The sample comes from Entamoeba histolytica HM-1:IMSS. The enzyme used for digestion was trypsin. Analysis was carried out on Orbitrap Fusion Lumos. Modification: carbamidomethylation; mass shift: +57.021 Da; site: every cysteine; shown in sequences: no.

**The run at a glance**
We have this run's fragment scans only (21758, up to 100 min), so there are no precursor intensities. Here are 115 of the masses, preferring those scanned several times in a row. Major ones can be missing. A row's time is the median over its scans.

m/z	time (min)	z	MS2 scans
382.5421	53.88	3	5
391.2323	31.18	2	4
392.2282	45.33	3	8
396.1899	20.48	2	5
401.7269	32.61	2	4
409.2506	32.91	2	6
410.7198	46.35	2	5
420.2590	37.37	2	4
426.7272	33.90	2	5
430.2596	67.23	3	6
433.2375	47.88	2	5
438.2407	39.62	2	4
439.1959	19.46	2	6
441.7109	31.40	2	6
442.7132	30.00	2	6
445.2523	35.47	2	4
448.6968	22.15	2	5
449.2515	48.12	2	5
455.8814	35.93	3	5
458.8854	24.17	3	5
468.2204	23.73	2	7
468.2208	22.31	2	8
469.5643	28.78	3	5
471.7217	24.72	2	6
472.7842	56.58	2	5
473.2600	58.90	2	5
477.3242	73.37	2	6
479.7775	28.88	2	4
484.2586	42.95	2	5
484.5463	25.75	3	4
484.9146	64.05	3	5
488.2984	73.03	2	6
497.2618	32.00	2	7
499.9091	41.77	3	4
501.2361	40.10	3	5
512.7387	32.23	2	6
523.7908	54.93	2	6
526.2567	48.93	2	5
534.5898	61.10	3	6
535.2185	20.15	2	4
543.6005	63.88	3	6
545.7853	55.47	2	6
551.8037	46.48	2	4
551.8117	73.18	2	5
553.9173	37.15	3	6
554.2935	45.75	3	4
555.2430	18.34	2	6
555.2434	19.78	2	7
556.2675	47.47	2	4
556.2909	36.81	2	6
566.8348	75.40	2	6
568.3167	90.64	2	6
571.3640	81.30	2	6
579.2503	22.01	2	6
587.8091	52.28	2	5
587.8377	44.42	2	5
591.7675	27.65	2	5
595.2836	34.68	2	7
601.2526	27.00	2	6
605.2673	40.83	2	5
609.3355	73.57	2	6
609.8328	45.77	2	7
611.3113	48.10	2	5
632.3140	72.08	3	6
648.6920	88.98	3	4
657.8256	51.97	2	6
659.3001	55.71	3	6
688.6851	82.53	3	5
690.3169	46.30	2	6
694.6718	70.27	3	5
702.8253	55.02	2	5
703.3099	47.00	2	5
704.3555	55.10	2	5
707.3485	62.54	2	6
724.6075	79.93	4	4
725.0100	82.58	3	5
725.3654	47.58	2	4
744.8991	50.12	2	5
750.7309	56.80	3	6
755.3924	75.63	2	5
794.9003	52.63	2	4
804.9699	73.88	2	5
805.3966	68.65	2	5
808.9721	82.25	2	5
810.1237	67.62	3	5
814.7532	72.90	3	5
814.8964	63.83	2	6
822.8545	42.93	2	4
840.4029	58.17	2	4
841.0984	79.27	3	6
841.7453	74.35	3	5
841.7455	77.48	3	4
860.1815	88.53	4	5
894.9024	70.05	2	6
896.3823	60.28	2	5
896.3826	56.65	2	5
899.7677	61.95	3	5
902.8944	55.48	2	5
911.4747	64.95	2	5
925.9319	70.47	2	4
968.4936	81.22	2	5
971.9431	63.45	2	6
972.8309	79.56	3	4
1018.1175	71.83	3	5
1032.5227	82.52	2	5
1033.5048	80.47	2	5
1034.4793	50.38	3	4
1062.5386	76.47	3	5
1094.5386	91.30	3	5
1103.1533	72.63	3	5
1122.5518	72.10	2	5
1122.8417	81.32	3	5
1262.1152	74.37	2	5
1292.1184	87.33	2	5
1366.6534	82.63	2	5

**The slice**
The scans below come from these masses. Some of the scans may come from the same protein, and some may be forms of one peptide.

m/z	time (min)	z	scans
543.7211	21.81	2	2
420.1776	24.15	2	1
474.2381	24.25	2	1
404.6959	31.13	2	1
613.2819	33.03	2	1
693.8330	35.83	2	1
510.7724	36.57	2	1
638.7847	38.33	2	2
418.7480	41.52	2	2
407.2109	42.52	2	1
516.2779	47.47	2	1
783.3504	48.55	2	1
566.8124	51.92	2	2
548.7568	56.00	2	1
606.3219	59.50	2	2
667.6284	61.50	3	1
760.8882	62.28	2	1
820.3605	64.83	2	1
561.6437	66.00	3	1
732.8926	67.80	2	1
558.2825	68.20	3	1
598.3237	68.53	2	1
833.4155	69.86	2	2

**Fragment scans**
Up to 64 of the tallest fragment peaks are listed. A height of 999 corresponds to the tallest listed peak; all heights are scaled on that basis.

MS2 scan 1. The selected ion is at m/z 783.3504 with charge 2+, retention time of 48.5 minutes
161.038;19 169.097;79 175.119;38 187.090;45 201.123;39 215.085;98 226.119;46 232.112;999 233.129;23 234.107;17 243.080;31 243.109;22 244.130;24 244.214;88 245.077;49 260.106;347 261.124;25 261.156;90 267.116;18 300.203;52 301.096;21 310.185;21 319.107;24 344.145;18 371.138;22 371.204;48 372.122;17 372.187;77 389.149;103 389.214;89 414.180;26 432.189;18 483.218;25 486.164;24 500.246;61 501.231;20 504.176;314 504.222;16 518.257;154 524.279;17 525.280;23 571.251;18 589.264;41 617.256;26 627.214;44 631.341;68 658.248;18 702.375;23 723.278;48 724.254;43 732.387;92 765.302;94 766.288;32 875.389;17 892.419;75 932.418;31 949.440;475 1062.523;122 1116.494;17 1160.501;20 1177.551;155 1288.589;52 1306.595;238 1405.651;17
Interpretation: CVEDIGCTIEQNK
How sure: firm, 99%
Source protein: Gal/GalNAc lectin heavy subunit, putative (EHI_046650, C4M7A1)
Fragment annotation: y2 (261.156), y3 (389.214), y4 (518.257), y5 (631.341), y6 (732.387), y7 (892.419), y8 (949.440), y9 (1062.523), y10 (1177.551), y11 (1306.595), y12 (1405.651), b2 (260.106), b3 (389.149), b4 (504.176), b5 (617.256), y2-NH3 (244.130), y3-H2O (371.204), y3-NH3 (372.187), y4-H2O (500.246), y4-NH3 (501.231), y7-NH3 (875.389), y8-NH3 (932.418), y11-H2O (1288.589), b3-H2O (371.138), b4-H2O (486.164), a2 (232.112), a5 (589.264), internal-QN (243.109), internal-ED (245.077), internal-GCT-H2O (301.096), internal-GCT (319.107), internal-VED (344.145), internal-IGCT (432.189)

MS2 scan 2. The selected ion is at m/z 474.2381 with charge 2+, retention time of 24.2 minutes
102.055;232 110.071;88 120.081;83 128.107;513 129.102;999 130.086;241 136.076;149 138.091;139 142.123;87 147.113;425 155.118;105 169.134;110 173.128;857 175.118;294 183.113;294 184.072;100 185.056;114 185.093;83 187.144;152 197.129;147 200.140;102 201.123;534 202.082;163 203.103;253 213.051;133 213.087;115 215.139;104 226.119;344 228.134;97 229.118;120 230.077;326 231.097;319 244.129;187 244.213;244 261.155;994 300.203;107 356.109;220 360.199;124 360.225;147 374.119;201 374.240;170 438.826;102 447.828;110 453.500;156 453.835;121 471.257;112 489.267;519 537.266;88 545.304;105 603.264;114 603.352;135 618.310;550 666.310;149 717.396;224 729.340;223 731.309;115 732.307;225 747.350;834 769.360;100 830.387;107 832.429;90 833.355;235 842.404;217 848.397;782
Interpretation: VTEEDINK
How sure: firm, 99%
Source protein: RNA recognition motif domain containing protein (EHI_026440, C4M5W4)
Fragment annotation: y1 (147.113), y2 (261.155), y3 (374.240), y4 (489.267), y5 (618.310), y6 (747.350), y7 (848.397), b2 (201.123), y1-H2O (129.102), y1-NH3 (130.086), y2-NH3 (244.129), y4-H2O (471.257), y6-H2O (729.340), y7-H2O (830.387), b2-H2O (183.113), a2 (173.128), internal-IN-CO (200.140), internal-TE-CO (203.103), internal-TE-H2O (213.087), internal-IN (228.134), internal-DI (229.118), internal-TE (231.097), internal-EED-H2O (356.109), internal-EED (374.119), E immonium (102.055)

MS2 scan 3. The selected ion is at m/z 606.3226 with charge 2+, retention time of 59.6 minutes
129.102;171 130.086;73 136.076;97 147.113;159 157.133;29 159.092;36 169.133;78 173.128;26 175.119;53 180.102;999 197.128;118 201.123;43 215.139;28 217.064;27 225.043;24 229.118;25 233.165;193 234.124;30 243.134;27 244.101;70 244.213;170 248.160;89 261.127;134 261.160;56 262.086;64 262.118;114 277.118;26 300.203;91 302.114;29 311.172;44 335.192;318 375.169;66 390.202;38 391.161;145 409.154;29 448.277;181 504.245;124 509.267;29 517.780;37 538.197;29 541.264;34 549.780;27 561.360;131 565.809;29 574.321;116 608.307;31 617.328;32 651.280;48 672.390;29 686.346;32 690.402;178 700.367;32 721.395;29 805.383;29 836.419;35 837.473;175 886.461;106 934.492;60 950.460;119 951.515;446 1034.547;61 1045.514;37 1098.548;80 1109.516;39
Interpretation: LM(ox)NFEIISTK
How sure: firm, 99%
Source protein: RNA recognition motif domain containing protein (EHI_026440, C4M5W4)
Fragment annotation: y1 (147.113), y2 (248.160), y3 (335.192), y4 (448.277), y5 (561.360), y6 (690.402), y7 (837.473), y8 (951.515), y9 (1098.548), y9(2+) (549.780), b2 (261.127), b3 (375.169), b5 (651.280), y1-H2O (129.102), y1-NH3 (130.086), y6-H2O (672.390), y8-NH3 (934.492), y9-CH4SO (1034.547), y9-CH4SO(2+) (517.780), y9-NH3(2+) (541.264), b2-CH4SO (197.128), b3-CH4SO (311.172), b6-CH4SO (700.367), p-CH4SO(2+) (574.321), internal-FEI (390.202), internal-NFE (391.161), internal-M(ox)NF (409.154), internal-NFEI (504.245), internal-M(ox)NFE (538.197)

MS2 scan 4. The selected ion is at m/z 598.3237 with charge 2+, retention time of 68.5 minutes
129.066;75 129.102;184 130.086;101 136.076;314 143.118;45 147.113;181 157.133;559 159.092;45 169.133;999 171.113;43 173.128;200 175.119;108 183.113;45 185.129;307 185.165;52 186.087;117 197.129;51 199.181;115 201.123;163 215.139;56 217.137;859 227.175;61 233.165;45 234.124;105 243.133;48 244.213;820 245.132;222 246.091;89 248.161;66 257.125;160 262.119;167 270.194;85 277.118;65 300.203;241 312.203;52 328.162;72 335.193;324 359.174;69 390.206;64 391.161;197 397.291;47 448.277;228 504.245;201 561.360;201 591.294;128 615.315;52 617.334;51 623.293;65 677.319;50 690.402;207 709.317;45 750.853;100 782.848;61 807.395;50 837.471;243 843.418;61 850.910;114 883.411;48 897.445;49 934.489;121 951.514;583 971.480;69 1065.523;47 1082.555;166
Relative to scan 3, the neutral mass is about 16.00 Da lighter. The peaks in common include that scan's y1, y2, y3, y4, y5, y6, y7 and y8. Moved by the same mass: that scan's b2 to 245.132, b3 to 359.174, y9 to 1082.555.
Interpretation: LMNFEIISTK
How sure: firm, 99%
Source protein: RNA recognition motif domain containing protein (EHI_026440, C4M5W4)
Fragment annotation: y1 (147.113), y2 (248.161), y3 (335.193), y4 (448.277), y5 (561.360), y6 (690.402), y7 (837.471), y8 (951.514), y9 (1082.555), b2 (245.132), b3 (359.174), y1-H2O (129.102), y1-NH3 (130.086), y8-NH3 (934.489), y9-NH3 (1065.523), a2 (217.137), internal-NFE (391.161), internal-NFEI (504.245)

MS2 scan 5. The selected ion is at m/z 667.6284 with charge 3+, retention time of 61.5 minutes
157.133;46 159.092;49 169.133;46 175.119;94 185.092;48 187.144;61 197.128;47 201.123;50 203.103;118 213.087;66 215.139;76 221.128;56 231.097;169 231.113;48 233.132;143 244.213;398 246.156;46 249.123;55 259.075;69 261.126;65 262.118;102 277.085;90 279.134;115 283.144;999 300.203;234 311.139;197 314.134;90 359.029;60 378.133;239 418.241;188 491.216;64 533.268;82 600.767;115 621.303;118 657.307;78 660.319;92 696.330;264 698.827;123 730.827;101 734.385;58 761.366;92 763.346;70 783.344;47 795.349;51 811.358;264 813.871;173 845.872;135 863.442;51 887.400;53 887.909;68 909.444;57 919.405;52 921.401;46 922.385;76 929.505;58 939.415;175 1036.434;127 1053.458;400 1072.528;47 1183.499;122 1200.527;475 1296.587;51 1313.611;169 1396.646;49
Interpretation: YFTEM(ox)IFNQDYDRDK
How sure: firm, 99%
Source protein: Gal/GalNAc lectin heavy subunit, putative (EHI_046650, C4M7A1)
Fragment annotation: y3 (418.241), y4 (533.268), y5 (696.330), y6 (811.358), y7 (939.415), y8 (1053.458), y9 (1200.527), y9(2+) (600.767), y10 (1313.611), y10(2+) (657.307), y11(2+) (730.827), y12(2+) (795.349), y13(2+) (845.872), y14(2+) (919.405), b2 (311.139), y7-H2O (921.401), y7-NH3 (922.385), y8-NH3 (1036.434), y9-NH3 (1183.499), y10-NH3 (1296.587), y11-CH4SO (1396.646), y11-CH4SO(2+) (698.827), y12-CH4SO(2+) (763.346), y13-CH4SO(2+) (813.871), b6-H2O (783.344), a2 (283.144), internal-TE-CO (203.103), internal-TE-H2O (213.087), internal-FT-CO (221.128), internal-TE (231.097), internal-FT-H2O (231.113), internal-M(ox)I-CO (233.132), internal-FT (249.123), internal-EM(ox)-H2O (259.075), internal-M(ox)I (261.126), internal-FN (262.118), internal-EM(ox) (277.085), internal-TEM(ox) (378.133), internal-TEM(ox)I (491.216)

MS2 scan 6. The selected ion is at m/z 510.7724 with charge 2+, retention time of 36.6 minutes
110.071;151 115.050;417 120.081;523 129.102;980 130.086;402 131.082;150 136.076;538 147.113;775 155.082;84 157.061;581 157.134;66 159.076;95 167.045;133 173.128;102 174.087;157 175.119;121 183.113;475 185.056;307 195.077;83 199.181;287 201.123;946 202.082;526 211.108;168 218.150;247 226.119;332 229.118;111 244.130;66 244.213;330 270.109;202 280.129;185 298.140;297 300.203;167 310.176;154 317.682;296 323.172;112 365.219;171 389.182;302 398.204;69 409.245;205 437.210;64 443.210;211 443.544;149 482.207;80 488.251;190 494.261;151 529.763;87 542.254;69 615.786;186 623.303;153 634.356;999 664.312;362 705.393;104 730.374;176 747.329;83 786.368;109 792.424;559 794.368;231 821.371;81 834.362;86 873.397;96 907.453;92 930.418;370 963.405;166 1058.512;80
Interpretation: EVSAPQYVK
How sure: firm, 99%
Source protein: RNA recognition motif domain containing protein (EHI_026440, C4M5W4)
Fragment annotation: y1 (147.113), y3 (409.245), y5 (634.356), y5(2+) (317.682), y6 (705.393), y7 (792.424), b2 (229.118), y1-H2O (129.102), y1-NH3 (130.086), b2-H2O (211.108), b3-H2O (298.140), a2 (201.123), internal-PQY (389.182), internal-PQYV (488.251), Y immonium (136.076)
Probably mixed in: SNPGDKGSYEEFAK [z=3] - b2 (202.082), y2 (218.150), y3 (365.219), y4 (494.261), y5 (623.303), y6 (786.368), y7 (873.397), y8 (930.418), y9 (1058.512)

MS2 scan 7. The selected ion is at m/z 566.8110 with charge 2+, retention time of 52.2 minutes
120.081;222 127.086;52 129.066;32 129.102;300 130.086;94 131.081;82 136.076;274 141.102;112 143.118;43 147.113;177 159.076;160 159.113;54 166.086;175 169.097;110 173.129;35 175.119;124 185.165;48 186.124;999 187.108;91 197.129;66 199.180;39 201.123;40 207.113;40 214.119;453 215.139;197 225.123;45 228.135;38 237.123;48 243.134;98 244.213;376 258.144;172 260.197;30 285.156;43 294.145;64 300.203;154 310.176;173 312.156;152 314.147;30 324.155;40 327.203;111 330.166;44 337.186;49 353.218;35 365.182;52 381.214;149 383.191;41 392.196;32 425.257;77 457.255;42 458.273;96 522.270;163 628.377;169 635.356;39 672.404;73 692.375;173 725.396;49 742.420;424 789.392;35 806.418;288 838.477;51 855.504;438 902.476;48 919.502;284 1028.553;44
Interpretation: NVLNGITVM(ox)R
How sure: firm, 99%
Source protein: Gal/GalNAc lectin heavy subunit, putative (EHI_046650, C4M7A1)
Fragment annotation: y1 (175.119), y4 (522.270), y5 (635.356), y6 (692.375), y7 (806.418), y8 (919.502), b2 (214.119), b3 (327.203), y4-CH4SO (458.273), y6-CH4SO (628.377), y7-CH4SO (742.420), y7-NH3 (789.392), y8-CH4SO (855.504), y8-NH3 (902.476), b3-NH3 (310.176), a2 (186.124), internal-LNG (285.156)

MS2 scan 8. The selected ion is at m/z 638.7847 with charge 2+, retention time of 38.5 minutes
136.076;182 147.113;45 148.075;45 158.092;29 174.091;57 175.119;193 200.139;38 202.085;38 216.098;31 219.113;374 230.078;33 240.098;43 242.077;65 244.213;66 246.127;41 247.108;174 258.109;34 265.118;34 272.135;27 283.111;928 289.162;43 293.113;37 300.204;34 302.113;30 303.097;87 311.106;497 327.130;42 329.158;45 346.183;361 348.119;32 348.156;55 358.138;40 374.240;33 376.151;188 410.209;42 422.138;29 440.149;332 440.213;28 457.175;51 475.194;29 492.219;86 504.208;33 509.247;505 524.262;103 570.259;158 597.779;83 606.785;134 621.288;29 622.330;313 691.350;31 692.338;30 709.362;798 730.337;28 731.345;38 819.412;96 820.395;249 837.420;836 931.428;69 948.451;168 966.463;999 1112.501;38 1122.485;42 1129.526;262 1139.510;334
Interpretation: M(ox)YEQSLYGNR
How sure: firm, 99%
Source protein: RNA recognition motif domain containing protein (EHI_026440, C4M5W4)
Fragment annotation: y1 (175.119), y2 (289.162), y3 (346.183), y4 (509.247), y5 (622.330), y6 (709.362), y7 (837.420), y8 (966.463), y9 (1129.526), b2 (311.106), b3 (440.149), y1-NH3 (158.092), y2-NH3 (272.135), y3-NH3 (329.158), y4-NH3 (492.219), y6-H2O (691.350), y6-NH3 (692.338), y7-H2O (819.412), y7-NH3 (820.395), y7-H2O(2+) (410.209), y8-H2O (948.451), y9-NH3 (1112.501), b2-CH4SO (247.108), b3-CH4SO (376.151), b3-H2O (422.138), b4-CH4SO (504.208), a2 (283.111), p-CH4SO(2+) (606.785), internal-QS (216.098), internal-EQ-H2O (240.098), internal-EQ (258.109), internal-YE-CO (265.118), internal-YE (293.113), Y immonium (136.076)

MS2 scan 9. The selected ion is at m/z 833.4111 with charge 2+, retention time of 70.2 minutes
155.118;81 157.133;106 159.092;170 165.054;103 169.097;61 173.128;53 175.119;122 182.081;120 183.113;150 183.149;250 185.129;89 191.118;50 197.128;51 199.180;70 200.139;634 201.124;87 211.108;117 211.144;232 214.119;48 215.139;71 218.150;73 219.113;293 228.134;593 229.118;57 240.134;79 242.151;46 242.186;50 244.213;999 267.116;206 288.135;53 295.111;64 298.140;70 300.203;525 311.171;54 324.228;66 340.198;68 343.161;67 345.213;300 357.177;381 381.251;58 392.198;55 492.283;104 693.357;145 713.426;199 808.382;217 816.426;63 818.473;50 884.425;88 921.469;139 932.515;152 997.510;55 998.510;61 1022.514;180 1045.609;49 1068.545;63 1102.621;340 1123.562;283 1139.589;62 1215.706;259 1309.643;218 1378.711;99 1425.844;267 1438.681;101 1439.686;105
Interpretation: NLEWTTIDSNFPTK
How sure: firm, 99%
Source protein: Gal/GalNAc lectin heavy subunit, putative (EHI_046650, C4M7A1)
Fragment annotation: y3 (345.213), y4 (492.283), y6 (693.357), y7 (808.382), y8 (921.469), y9 (1022.514), y10 (1123.562), y11 (1309.643), y12 (1438.681), b2 (228.134), b3 (357.177), b2-NH3 (211.108), a2 (200.139), W immonium (159.092), y12+i (1439.686)
Probably mixed in: SSIPAAAAIYSFNPTR [z=2] - y1 (175.119), y7 (884.425), y8 (997.510), y9 (1068.545), y10 (1139.589), y13 (1378.711)

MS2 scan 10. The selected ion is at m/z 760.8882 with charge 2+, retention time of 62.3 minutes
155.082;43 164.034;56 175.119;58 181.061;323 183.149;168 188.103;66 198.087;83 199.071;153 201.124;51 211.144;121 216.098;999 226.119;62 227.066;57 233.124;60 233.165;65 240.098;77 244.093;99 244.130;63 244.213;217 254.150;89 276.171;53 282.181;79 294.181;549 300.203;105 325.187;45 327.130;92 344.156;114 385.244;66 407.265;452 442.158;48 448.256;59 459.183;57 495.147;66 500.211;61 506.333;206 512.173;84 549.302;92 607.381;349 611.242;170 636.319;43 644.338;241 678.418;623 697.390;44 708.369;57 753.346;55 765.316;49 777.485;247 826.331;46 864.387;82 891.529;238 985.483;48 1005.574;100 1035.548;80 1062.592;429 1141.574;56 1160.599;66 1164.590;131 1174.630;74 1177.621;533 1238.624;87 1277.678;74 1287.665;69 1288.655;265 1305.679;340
Interpretation: SQQDGNNVATVLFK
How sure: firm, 99%
Source protein: RNA recognition motif domain containing protein (EHI_026440, C4M5W4)
Fragment annotation: y2 (294.181), y3 (407.265), y4 (506.333), y5 (607.381), y6 (678.418), y7 (777.485), y8 (891.529), y9 (1005.574), y10 (1062.592), y11 (1177.621), y12 (1305.679), b2 (216.098), b3 (344.156), b4 (459.183), y2-H2O (276.171), y11-NH3 (1160.599), y12-H2O (1287.665), y12-NH3 (1288.655), y12-H2O(2+) (644.338), y13-H2O(2+) (708.369), b2-H2O (198.087), b2-NH3 (199.071), b3-NH3 (327.130), b4-NH3 (442.158), b8-NH3 (826.331), a2 (188.103), internal-TV (201.124), internal-QD (244.093), internal-ATVL (385.244)

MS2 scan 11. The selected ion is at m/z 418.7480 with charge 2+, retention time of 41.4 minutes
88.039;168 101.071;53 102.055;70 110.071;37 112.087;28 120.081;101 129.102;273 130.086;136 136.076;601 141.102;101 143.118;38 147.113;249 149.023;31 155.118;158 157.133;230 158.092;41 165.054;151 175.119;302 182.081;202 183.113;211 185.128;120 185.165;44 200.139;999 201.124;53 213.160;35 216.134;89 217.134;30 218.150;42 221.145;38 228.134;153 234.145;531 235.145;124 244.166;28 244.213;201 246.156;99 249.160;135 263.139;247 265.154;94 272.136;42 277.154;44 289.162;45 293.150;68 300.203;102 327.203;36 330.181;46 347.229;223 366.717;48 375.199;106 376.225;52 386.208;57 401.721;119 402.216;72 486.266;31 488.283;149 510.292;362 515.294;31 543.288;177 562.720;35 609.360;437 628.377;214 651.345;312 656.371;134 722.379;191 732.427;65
Interpretation: NIVYISK
How sure: firm, 99%
Source protein: Gal/GalNAc lectin heavy subunit, putative (EHI_046650, C4M7A1)
Fragment annotation: y1 (147.113), y2 (234.145), y3 (347.229), y4 (510.292), y5 (609.360), b2 (228.134), b3 (327.203), y1-H2O (129.102), y1-NH3 (130.086), y2-H2O (216.134), a2 (200.139), internal-IS-H2O (183.113), internal-IV-CO (185.165), internal-IS (201.124), internal-IV (213.160), internal-VY-CO (235.145), internal-YI-CO (249.160), internal-VY (263.139), internal-YI (277.154), internal-IVY (376.225), Y immonium (136.076)
Probably mixed in: LAYIEAR [z=2] - y1 (175.119), b2 (185.128), y2 (246.156), y3 (375.199), y4 (488.283), y5 (651.345), y6 (722.379)

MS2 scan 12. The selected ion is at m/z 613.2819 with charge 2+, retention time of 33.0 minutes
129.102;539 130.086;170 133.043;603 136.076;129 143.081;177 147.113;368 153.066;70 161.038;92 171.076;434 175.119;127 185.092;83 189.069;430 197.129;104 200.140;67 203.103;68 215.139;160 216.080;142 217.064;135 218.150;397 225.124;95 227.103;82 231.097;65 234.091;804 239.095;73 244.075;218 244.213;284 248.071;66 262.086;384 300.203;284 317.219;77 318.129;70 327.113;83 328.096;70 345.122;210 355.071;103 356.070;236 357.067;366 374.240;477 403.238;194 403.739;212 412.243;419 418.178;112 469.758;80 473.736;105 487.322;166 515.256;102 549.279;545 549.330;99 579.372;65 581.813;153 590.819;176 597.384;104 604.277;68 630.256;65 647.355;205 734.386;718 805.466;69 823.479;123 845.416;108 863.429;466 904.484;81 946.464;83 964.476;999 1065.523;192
Interpretation: CTTESCLGVAK
How sure: firm, 99%
Source protein: Gal/GalNAc lectin heavy subunit, putative (EHI_046650, C4M7A1)
Fragment annotation: y1 (147.113), y2 (218.150), y3 (317.219), y4 (374.240), y5 (487.322), y6 (647.355), y7 (734.386), y8 (863.429), y9 (964.476), y10 (1065.523), b2 (262.086), y1-H2O (129.102), y1-NH3 (130.086), y2-H2O (200.140), y8-H2O (845.416), y9-H2O (946.464), y9-H2O(2+) (473.736), b2-H2O (244.075), b3-H2O (345.122), a1 (133.043), a2 (234.091), p-H2O(2+) (604.277), internal-TT-H2O (185.092), internal-TT (203.103), internal-TE (231.097), internal-SC (248.071), internal-TES (318.129), internal-SCLG (418.178)

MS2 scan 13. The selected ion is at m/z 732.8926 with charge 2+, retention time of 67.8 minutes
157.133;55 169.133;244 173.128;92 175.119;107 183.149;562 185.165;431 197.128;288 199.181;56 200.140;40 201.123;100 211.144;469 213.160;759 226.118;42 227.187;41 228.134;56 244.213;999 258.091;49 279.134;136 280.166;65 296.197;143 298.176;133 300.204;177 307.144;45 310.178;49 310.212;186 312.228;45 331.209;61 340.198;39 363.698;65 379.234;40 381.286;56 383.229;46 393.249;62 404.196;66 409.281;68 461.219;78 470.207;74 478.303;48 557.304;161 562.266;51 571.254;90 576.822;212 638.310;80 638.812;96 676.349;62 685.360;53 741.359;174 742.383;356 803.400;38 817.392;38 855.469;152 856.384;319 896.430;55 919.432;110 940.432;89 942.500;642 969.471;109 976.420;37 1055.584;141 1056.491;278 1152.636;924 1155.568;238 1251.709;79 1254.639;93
Interpretation: LPVVSIN(deam)GLTCYK
How sure: firm, 99%
Source protein: Gal/GalNAc lectin heavy subunit, putative (EHI_046650, C4M7A1)
Fragment annotation: y2 (310.178), y3 (470.207), y4 (571.254), y6 (741.359), y7 (856.384), y8 (969.471), y10 (1155.568), y11 (1254.639), y12(2+) (676.349), b2 (211.144), b3 (310.212), b4 (409.281), b5-H2O (478.303), a2 (183.149), a4 (381.286), internal-PVV (296.197), internal-PVVS (383.229)

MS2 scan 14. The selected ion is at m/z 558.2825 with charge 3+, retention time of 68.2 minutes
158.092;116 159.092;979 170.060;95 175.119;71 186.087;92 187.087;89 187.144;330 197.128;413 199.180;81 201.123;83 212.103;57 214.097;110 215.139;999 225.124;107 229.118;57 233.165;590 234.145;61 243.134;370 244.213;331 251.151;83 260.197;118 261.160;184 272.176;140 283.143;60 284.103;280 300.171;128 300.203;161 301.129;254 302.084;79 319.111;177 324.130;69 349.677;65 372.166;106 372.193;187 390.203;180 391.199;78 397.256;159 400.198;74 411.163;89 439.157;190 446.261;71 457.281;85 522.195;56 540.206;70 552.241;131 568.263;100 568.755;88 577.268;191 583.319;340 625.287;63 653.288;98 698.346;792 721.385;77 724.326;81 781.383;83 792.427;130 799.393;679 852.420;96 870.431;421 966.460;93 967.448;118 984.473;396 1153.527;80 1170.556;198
Interpretation: no reliable match

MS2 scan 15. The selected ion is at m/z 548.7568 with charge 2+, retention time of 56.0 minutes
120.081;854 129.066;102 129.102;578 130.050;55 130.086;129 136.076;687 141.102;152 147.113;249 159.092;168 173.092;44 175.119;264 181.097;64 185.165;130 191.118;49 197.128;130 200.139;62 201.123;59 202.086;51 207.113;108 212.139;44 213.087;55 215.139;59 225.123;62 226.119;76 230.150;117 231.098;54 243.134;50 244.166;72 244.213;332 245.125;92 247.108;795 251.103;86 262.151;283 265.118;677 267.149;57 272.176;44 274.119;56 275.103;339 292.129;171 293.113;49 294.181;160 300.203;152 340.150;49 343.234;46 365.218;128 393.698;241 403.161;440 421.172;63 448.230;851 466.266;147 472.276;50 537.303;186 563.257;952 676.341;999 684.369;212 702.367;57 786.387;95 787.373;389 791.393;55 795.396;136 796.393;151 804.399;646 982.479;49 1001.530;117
Interpretation: EYQLDWSR
How sure: firm, 99%
Source protein: Gal/GalNAc lectin heavy subunit, putative (EHI_046650, C4M7A1)
Fragment annotation: y1 (175.119), y2 (262.151), y3 (448.230), y4 (563.257), y5 (676.341), y6 (804.399), b2 (293.113), b3 (421.172), y2-NH3 (245.125), y6-H2O (786.387), y6-NH3 (787.373), y6-H2O(2+) (393.698), b2-H2O (275.103), b3-H2O (403.161), a2 (265.118), internal-WS (274.119), internal-YQ (292.129), Y immonium (136.076), W immonium (159.092)
Probably mixed in: TKIETEEQFATAFK [z=3] - y1 (147.113), b2 (230.150), y2 (294.181), b3 (343.234), y3 (365.218), y4 (466.266), b4 (472.276), y5 (537.303), y6 (684.369), b6 (702.367)

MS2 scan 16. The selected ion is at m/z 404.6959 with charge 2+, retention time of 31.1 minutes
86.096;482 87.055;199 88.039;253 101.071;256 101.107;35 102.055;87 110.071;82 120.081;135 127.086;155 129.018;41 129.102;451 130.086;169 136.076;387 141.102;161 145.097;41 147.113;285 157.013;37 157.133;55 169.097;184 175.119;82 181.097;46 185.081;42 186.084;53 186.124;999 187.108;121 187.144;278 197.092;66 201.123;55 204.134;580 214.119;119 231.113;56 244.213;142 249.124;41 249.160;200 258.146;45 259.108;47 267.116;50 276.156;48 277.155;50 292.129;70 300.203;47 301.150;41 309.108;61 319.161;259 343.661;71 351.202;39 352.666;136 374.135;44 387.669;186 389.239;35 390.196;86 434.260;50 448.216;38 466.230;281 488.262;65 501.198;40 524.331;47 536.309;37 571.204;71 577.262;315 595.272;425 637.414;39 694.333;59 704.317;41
Interpretation: NVEFDGK
How sure: firm, 99%
Source protein: RNA recognition motif domain containing protein (EHI_026440, C4M5W4)
Fragment annotation: y1 (147.113), y2 (204.134), y3 (319.161), y4 (466.230), y5 (595.272), b2 (214.119), y1-H2O (129.102), y1-NH3 (130.086), y2-NH3 (187.108), y3-H2O (301.150), y4-H2O (448.216), y5-H2O (577.262), b2-NH3 (197.092), a1 (87.055), a2 (186.124), D immonium (88.039), K immonium (101.107), E immonium (102.055), F immonium (120.081)

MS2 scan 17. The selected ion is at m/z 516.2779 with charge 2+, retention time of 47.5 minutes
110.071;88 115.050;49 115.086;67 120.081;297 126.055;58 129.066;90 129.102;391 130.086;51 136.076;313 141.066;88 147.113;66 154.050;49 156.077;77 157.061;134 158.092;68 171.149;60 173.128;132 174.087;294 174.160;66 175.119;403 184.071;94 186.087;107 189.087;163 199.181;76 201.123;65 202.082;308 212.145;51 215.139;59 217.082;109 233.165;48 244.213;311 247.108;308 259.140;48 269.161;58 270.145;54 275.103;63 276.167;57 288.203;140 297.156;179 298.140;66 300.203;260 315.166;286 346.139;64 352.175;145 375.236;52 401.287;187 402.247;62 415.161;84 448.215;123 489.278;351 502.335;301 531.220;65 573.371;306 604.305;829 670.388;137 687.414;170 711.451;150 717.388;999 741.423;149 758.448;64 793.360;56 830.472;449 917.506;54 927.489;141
Interpretation: NSLIDNVTR
How sure: firm, 99%
Source protein: RNA recognition motif domain containing protein (EHI_026440, C4M5W4)
Fragment annotation: y1 (175.119), y2 (276.167), y3 (375.236), y4 (489.278), y5 (604.305), y6 (717.388), y7 (830.472), y8 (917.506), b2 (202.082), b3 (315.166), y1-NH3 (158.092), y2-NH3 (259.140), b2-H2O (184.071), b3-H2O (297.156), b3-NH3 (298.140), a2 (174.087), internal-SL-CO (173.128), internal-SL (201.123)

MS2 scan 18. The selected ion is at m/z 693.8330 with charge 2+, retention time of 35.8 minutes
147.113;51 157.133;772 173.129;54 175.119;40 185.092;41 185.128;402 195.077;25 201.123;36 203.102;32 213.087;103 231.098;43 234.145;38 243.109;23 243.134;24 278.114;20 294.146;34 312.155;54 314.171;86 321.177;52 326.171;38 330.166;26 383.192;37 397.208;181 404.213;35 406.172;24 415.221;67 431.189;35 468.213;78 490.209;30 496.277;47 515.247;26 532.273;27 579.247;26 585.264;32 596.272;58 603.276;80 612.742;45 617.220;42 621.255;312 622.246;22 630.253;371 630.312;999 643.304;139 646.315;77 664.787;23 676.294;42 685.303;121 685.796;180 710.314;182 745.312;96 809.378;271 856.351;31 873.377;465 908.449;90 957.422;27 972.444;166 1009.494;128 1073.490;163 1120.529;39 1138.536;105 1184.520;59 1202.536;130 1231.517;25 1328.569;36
Interpretation: AIETVYNQM(ox)SSK
How sure: firm, 99%
Source protein: Gal/GalNAc lectin heavy subunit, putative (EHI_046650, C4M7A1)
Fragment annotation: y1 (147.113), y2 (234.145), y3 (321.177), y4 (468.213), y5 (596.272), y6 (710.314), y7 (873.377), y8 (972.444), y9 (1073.490), y10 (1202.536), b2 (185.128), b3 (314.171), b4 (415.221), y4-CH4SO (404.213), y5-CH4SO (532.273), y5-NH3 (579.247), y6-CH4SO (646.315), y7-CH4SO (809.378), y7-NH3 (856.351), y8-CH4SO (908.449), y9-CH4SO (1009.494), y10-CH4SO (1138.536), y10-H2O (1184.520), b4-H2O (397.208), b5-H2O (496.277), a2 (157.133), internal-TV-CO (173.129), internal-TV (201.123), internal-ET-CO (203.102), internal-ET-H2O (213.087), internal-ET (231.098), internal-NQ (243.109), internal-IE (243.134), internal-YN (278.114), internal-ETV-H2O (312.155), internal-ETV (330.166), internal-YNQ (406.172)

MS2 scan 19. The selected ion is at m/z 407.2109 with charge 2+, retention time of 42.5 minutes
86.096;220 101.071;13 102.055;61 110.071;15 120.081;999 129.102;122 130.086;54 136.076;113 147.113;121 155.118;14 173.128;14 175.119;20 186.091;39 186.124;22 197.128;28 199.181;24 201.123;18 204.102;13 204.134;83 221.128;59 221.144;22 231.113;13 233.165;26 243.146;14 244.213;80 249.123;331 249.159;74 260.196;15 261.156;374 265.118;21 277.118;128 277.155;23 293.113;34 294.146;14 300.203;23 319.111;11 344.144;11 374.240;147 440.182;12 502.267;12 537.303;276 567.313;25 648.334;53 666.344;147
Interpretation: FEYIGGK
How sure: firm, 99%
Source protein: Gal/GalNAc lectin heavy subunit, putative (EHI_046650, C4M7A1)
Fragment annotation: y1 (147.113), y2 (204.134), y3 (261.156), y4 (374.240), y5 (537.303), y6 (666.344), b2 (277.118), b3 (440.182), y1-H2O (129.102), y1-NH3 (130.086), y2-H2O (186.124), y3-H2O (243.146), y6-H2O (648.334), a2 (249.123), internal-YI-CO (249.159), internal-EY-CO (265.118), internal-YI (277.155), internal-EY (293.113), L/I immonium (86.096), E immonium (102.055), F immonium (120.081), Y immonium (136.076)

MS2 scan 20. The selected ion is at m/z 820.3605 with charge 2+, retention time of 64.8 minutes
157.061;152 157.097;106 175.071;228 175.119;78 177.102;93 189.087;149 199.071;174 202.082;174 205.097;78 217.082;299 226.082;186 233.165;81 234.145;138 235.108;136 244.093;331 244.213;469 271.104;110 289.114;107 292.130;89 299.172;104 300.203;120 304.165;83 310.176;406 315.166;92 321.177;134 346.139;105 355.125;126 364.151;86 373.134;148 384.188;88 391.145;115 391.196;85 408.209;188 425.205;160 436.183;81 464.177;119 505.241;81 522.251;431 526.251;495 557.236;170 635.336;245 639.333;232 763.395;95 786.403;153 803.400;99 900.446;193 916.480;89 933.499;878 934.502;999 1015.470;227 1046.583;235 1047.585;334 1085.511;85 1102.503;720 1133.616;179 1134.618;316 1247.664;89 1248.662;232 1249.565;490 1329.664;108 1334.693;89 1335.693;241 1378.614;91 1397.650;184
Interpretation: SSSEFSDNFITDYK
How sure: firm, 99%
Source protein: Gal/GalNAc lectin heavy subunit, putative (EHI_046650, C4M7A1)
Fragment annotation: y2 (310.176), y3 (425.205), y4 (526.251), y5 (639.333), y6 (786.403), y7 (900.446), y8 (1015.470), y9 (1102.503), y10 (1249.565), y11 (1378.614), b2 (175.071), b4 (391.145), b2-H2O (157.061), b3-H2O (244.093), b4-H2O (373.134), internal-SEF-H2O (346.139), internal-SEF (364.151), internal-FSDN (464.177)
Probably mixed in: VGFSNSIIGQINSSSK [z=2] - b2 (157.097), y2 (234.145), b3 (304.165), y3 (321.177), b4 (391.196), y4 (408.209), b5 (505.241), y5 (522.251), y6 (635.336), y7 (763.395), y9 (933.499), y10 (1046.583), y11 (1133.616), y12 (1247.664), y13 (1334.693)

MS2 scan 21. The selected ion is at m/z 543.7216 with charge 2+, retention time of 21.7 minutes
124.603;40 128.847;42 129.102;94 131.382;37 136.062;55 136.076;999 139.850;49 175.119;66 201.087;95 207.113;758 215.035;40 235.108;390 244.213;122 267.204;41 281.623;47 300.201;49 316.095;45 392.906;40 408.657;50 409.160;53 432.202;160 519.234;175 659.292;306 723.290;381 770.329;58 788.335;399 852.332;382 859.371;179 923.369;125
Interpretation: YAEGM(ox)SPCR
How sure: firm, 99%
Source protein: Gal/GalNAc lectin heavy subunit, putative (EHI_046650, C4M7A1)
Fragment annotation: y1 (175.119), y3 (432.202), y4 (519.234), y6 (723.290), y7 (852.332), y8 (923.369), b2 (235.108), y6-CH4SO (659.292), y7-CH4SO (788.335), y8-CH4SO (859.371), a2 (207.113), internal-AE (201.087), Y immonium (136.076)

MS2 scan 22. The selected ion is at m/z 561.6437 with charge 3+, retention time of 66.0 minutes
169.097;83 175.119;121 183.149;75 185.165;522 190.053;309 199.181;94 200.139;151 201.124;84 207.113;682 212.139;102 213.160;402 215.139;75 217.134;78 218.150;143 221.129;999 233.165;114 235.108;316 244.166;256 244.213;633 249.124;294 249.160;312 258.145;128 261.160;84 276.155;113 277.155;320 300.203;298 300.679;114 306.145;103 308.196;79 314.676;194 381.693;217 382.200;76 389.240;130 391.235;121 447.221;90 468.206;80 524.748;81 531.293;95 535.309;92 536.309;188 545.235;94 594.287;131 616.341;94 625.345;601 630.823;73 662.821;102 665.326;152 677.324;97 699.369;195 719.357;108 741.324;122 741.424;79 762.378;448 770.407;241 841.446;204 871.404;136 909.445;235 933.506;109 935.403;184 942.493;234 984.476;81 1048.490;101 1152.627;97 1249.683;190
Interpretation: YAAKPPLTAAYFLEK
How sure: firm, 99%
Source protein: Gal/GalNAc lectin heavy subunit, putative (EHI_046650, C4M7A1)
Fragment annotation: y2 (276.155), y3 (389.240), y4 (536.309), y5 (699.369), y6 (770.407), y7 (841.446), y8 (942.493), y10 (1152.627), y11 (1249.683), y11(2+) (625.345), b2 (235.108), b3 (306.145), b5 (531.293), b6(2+) (314.676), b7 (741.424), y2-H2O (258.145), y11-H2O(2+) (616.341), a2 (207.113), internal-PPL (308.196)

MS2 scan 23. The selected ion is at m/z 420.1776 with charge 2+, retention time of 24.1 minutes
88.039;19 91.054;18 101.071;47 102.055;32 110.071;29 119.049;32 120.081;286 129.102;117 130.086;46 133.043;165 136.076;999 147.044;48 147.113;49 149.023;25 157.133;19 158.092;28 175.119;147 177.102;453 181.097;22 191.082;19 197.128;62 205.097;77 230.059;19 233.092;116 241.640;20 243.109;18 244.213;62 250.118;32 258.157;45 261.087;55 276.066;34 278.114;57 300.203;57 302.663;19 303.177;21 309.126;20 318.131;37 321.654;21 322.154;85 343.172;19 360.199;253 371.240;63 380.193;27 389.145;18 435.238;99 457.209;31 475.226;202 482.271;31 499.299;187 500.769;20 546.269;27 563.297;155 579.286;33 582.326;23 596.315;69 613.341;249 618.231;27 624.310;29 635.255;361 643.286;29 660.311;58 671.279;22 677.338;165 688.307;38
Interpretation: GFCDGGAR
How sure: firm, 99%
Source protein: Gal/GalNAc lectin heavy subunit, putative (EHI_046650, C4M7A1)
Fragment annotation: y1 (175.119), y3 (303.177), y4 (360.199), y5 (475.226), y6 (635.255), y6(2+) (318.131), b2 (205.097), y1-NH3 (158.092), y4-NH3 (343.172), y6-NH3 (618.231), y6-H2O(2+) (309.126), a2 (177.102), D immonium (88.039), F immonium (120.081), C(cam) immonium (133.043)

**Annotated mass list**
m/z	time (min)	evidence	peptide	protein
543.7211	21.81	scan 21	YAEGM(ox)SPCR	Gal/GalNAc lectin heavy subunit, putative (C4M7A1)
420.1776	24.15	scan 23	GFCDGGAR	Gal/GalNAc lectin heavy subunit, putative (C4M7A1)
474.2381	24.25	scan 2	VTEEDINK	RNA recognition motif domain containing protein (C4M5W4)
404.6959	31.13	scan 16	NVEFDGK	RNA recognition motif domain containing protein (C4M5W4)
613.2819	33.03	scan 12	CTTESCLGVAK	Gal/GalNAc lectin heavy subunit, putative (C4M7A1)
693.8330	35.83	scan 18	AIETVYNQM(ox)SSK	Gal/GalNAc lectin heavy subunit, putative (C4M7A1)
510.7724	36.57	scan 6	EVSAPQYVK	RNA recognition motif domain containing protein (C4M5W4)
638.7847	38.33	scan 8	M(ox)YEQSLYGNR	RNA recognition motif domain containing protein (C4M5W4)
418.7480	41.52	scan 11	NIVYISK	Gal/GalNAc lectin heavy subunit, putative (C4M7A1)
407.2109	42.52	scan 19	FEYIGGK	Gal/GalNAc lectin heavy subunit, putative (C4M7A1)
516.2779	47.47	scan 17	NSLIDNVTR	RNA recognition motif domain containing protein (C4M5W4)
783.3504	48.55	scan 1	CVEDIGCTIEQNK	Gal/GalNAc lectin heavy subunit, putative (C4M7A1)
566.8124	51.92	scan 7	NVLNGITVM(ox)R	Gal/GalNAc lectin heavy subunit, putative (C4M7A1)
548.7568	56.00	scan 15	EYQLDWSR	Gal/GalNAc lectin heavy subunit, putative (C4M7A1)
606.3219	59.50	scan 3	LM(ox)NFEIISTK	RNA recognition motif domain containing protein (C4M5W4)
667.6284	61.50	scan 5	YFTEM(ox)IFNQDYDRDK	Gal/GalNAc lectin heavy subunit, putative (C4M7A1)
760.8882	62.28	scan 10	SQQDGNNVATVLFK	RNA recognition motif domain containing protein (C4M5W4)
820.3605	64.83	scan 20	SSSEFSDNFITDYK	Gal/GalNAc lectin heavy subunit, putative (C4M7A1)
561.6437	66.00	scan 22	YAAKPPLTAAYFLEK	Gal/GalNAc lectin heavy subunit, putative (C4M7A1)
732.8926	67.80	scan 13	LPVVSIN(deam)GLTCYK	Gal/GalNAc lectin heavy subunit, putative (C4M7A1)
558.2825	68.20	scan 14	not assigned	-
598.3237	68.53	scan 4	LMNFEIISTK	RNA recognition motif domain containing protein (C4M5W4)
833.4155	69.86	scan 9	NLEWTTIDSNFPTK	Gal/GalNAc lectin heavy subunit, putative (C4M7A1)

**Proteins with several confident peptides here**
- Scans 1, 5, 7, 9, 11, 12, 13, 15, 18, 19, 20, 21, 22 and 23: 14 peptides of Gal/GalNAc lectin heavy subunit, putative (EHI_046650, C4M7A1). These scans cover residues 62-75, 80-94, 113-120, 128-155, 163-178, 184-197, 274-283, 290-301, 305-311, 389-396 and 434-457 of its 1207 residues.
- Scans 2, 3, 4, 6, 8, 10, 16 and 17: 7 peptides of RNA recognition motif domain containing protein (EHI_026440, C4M5W4). These scans cover residues 39-47, 57-64, 80-93, 107-123, 155-163 and 171-180 of its 239 residues.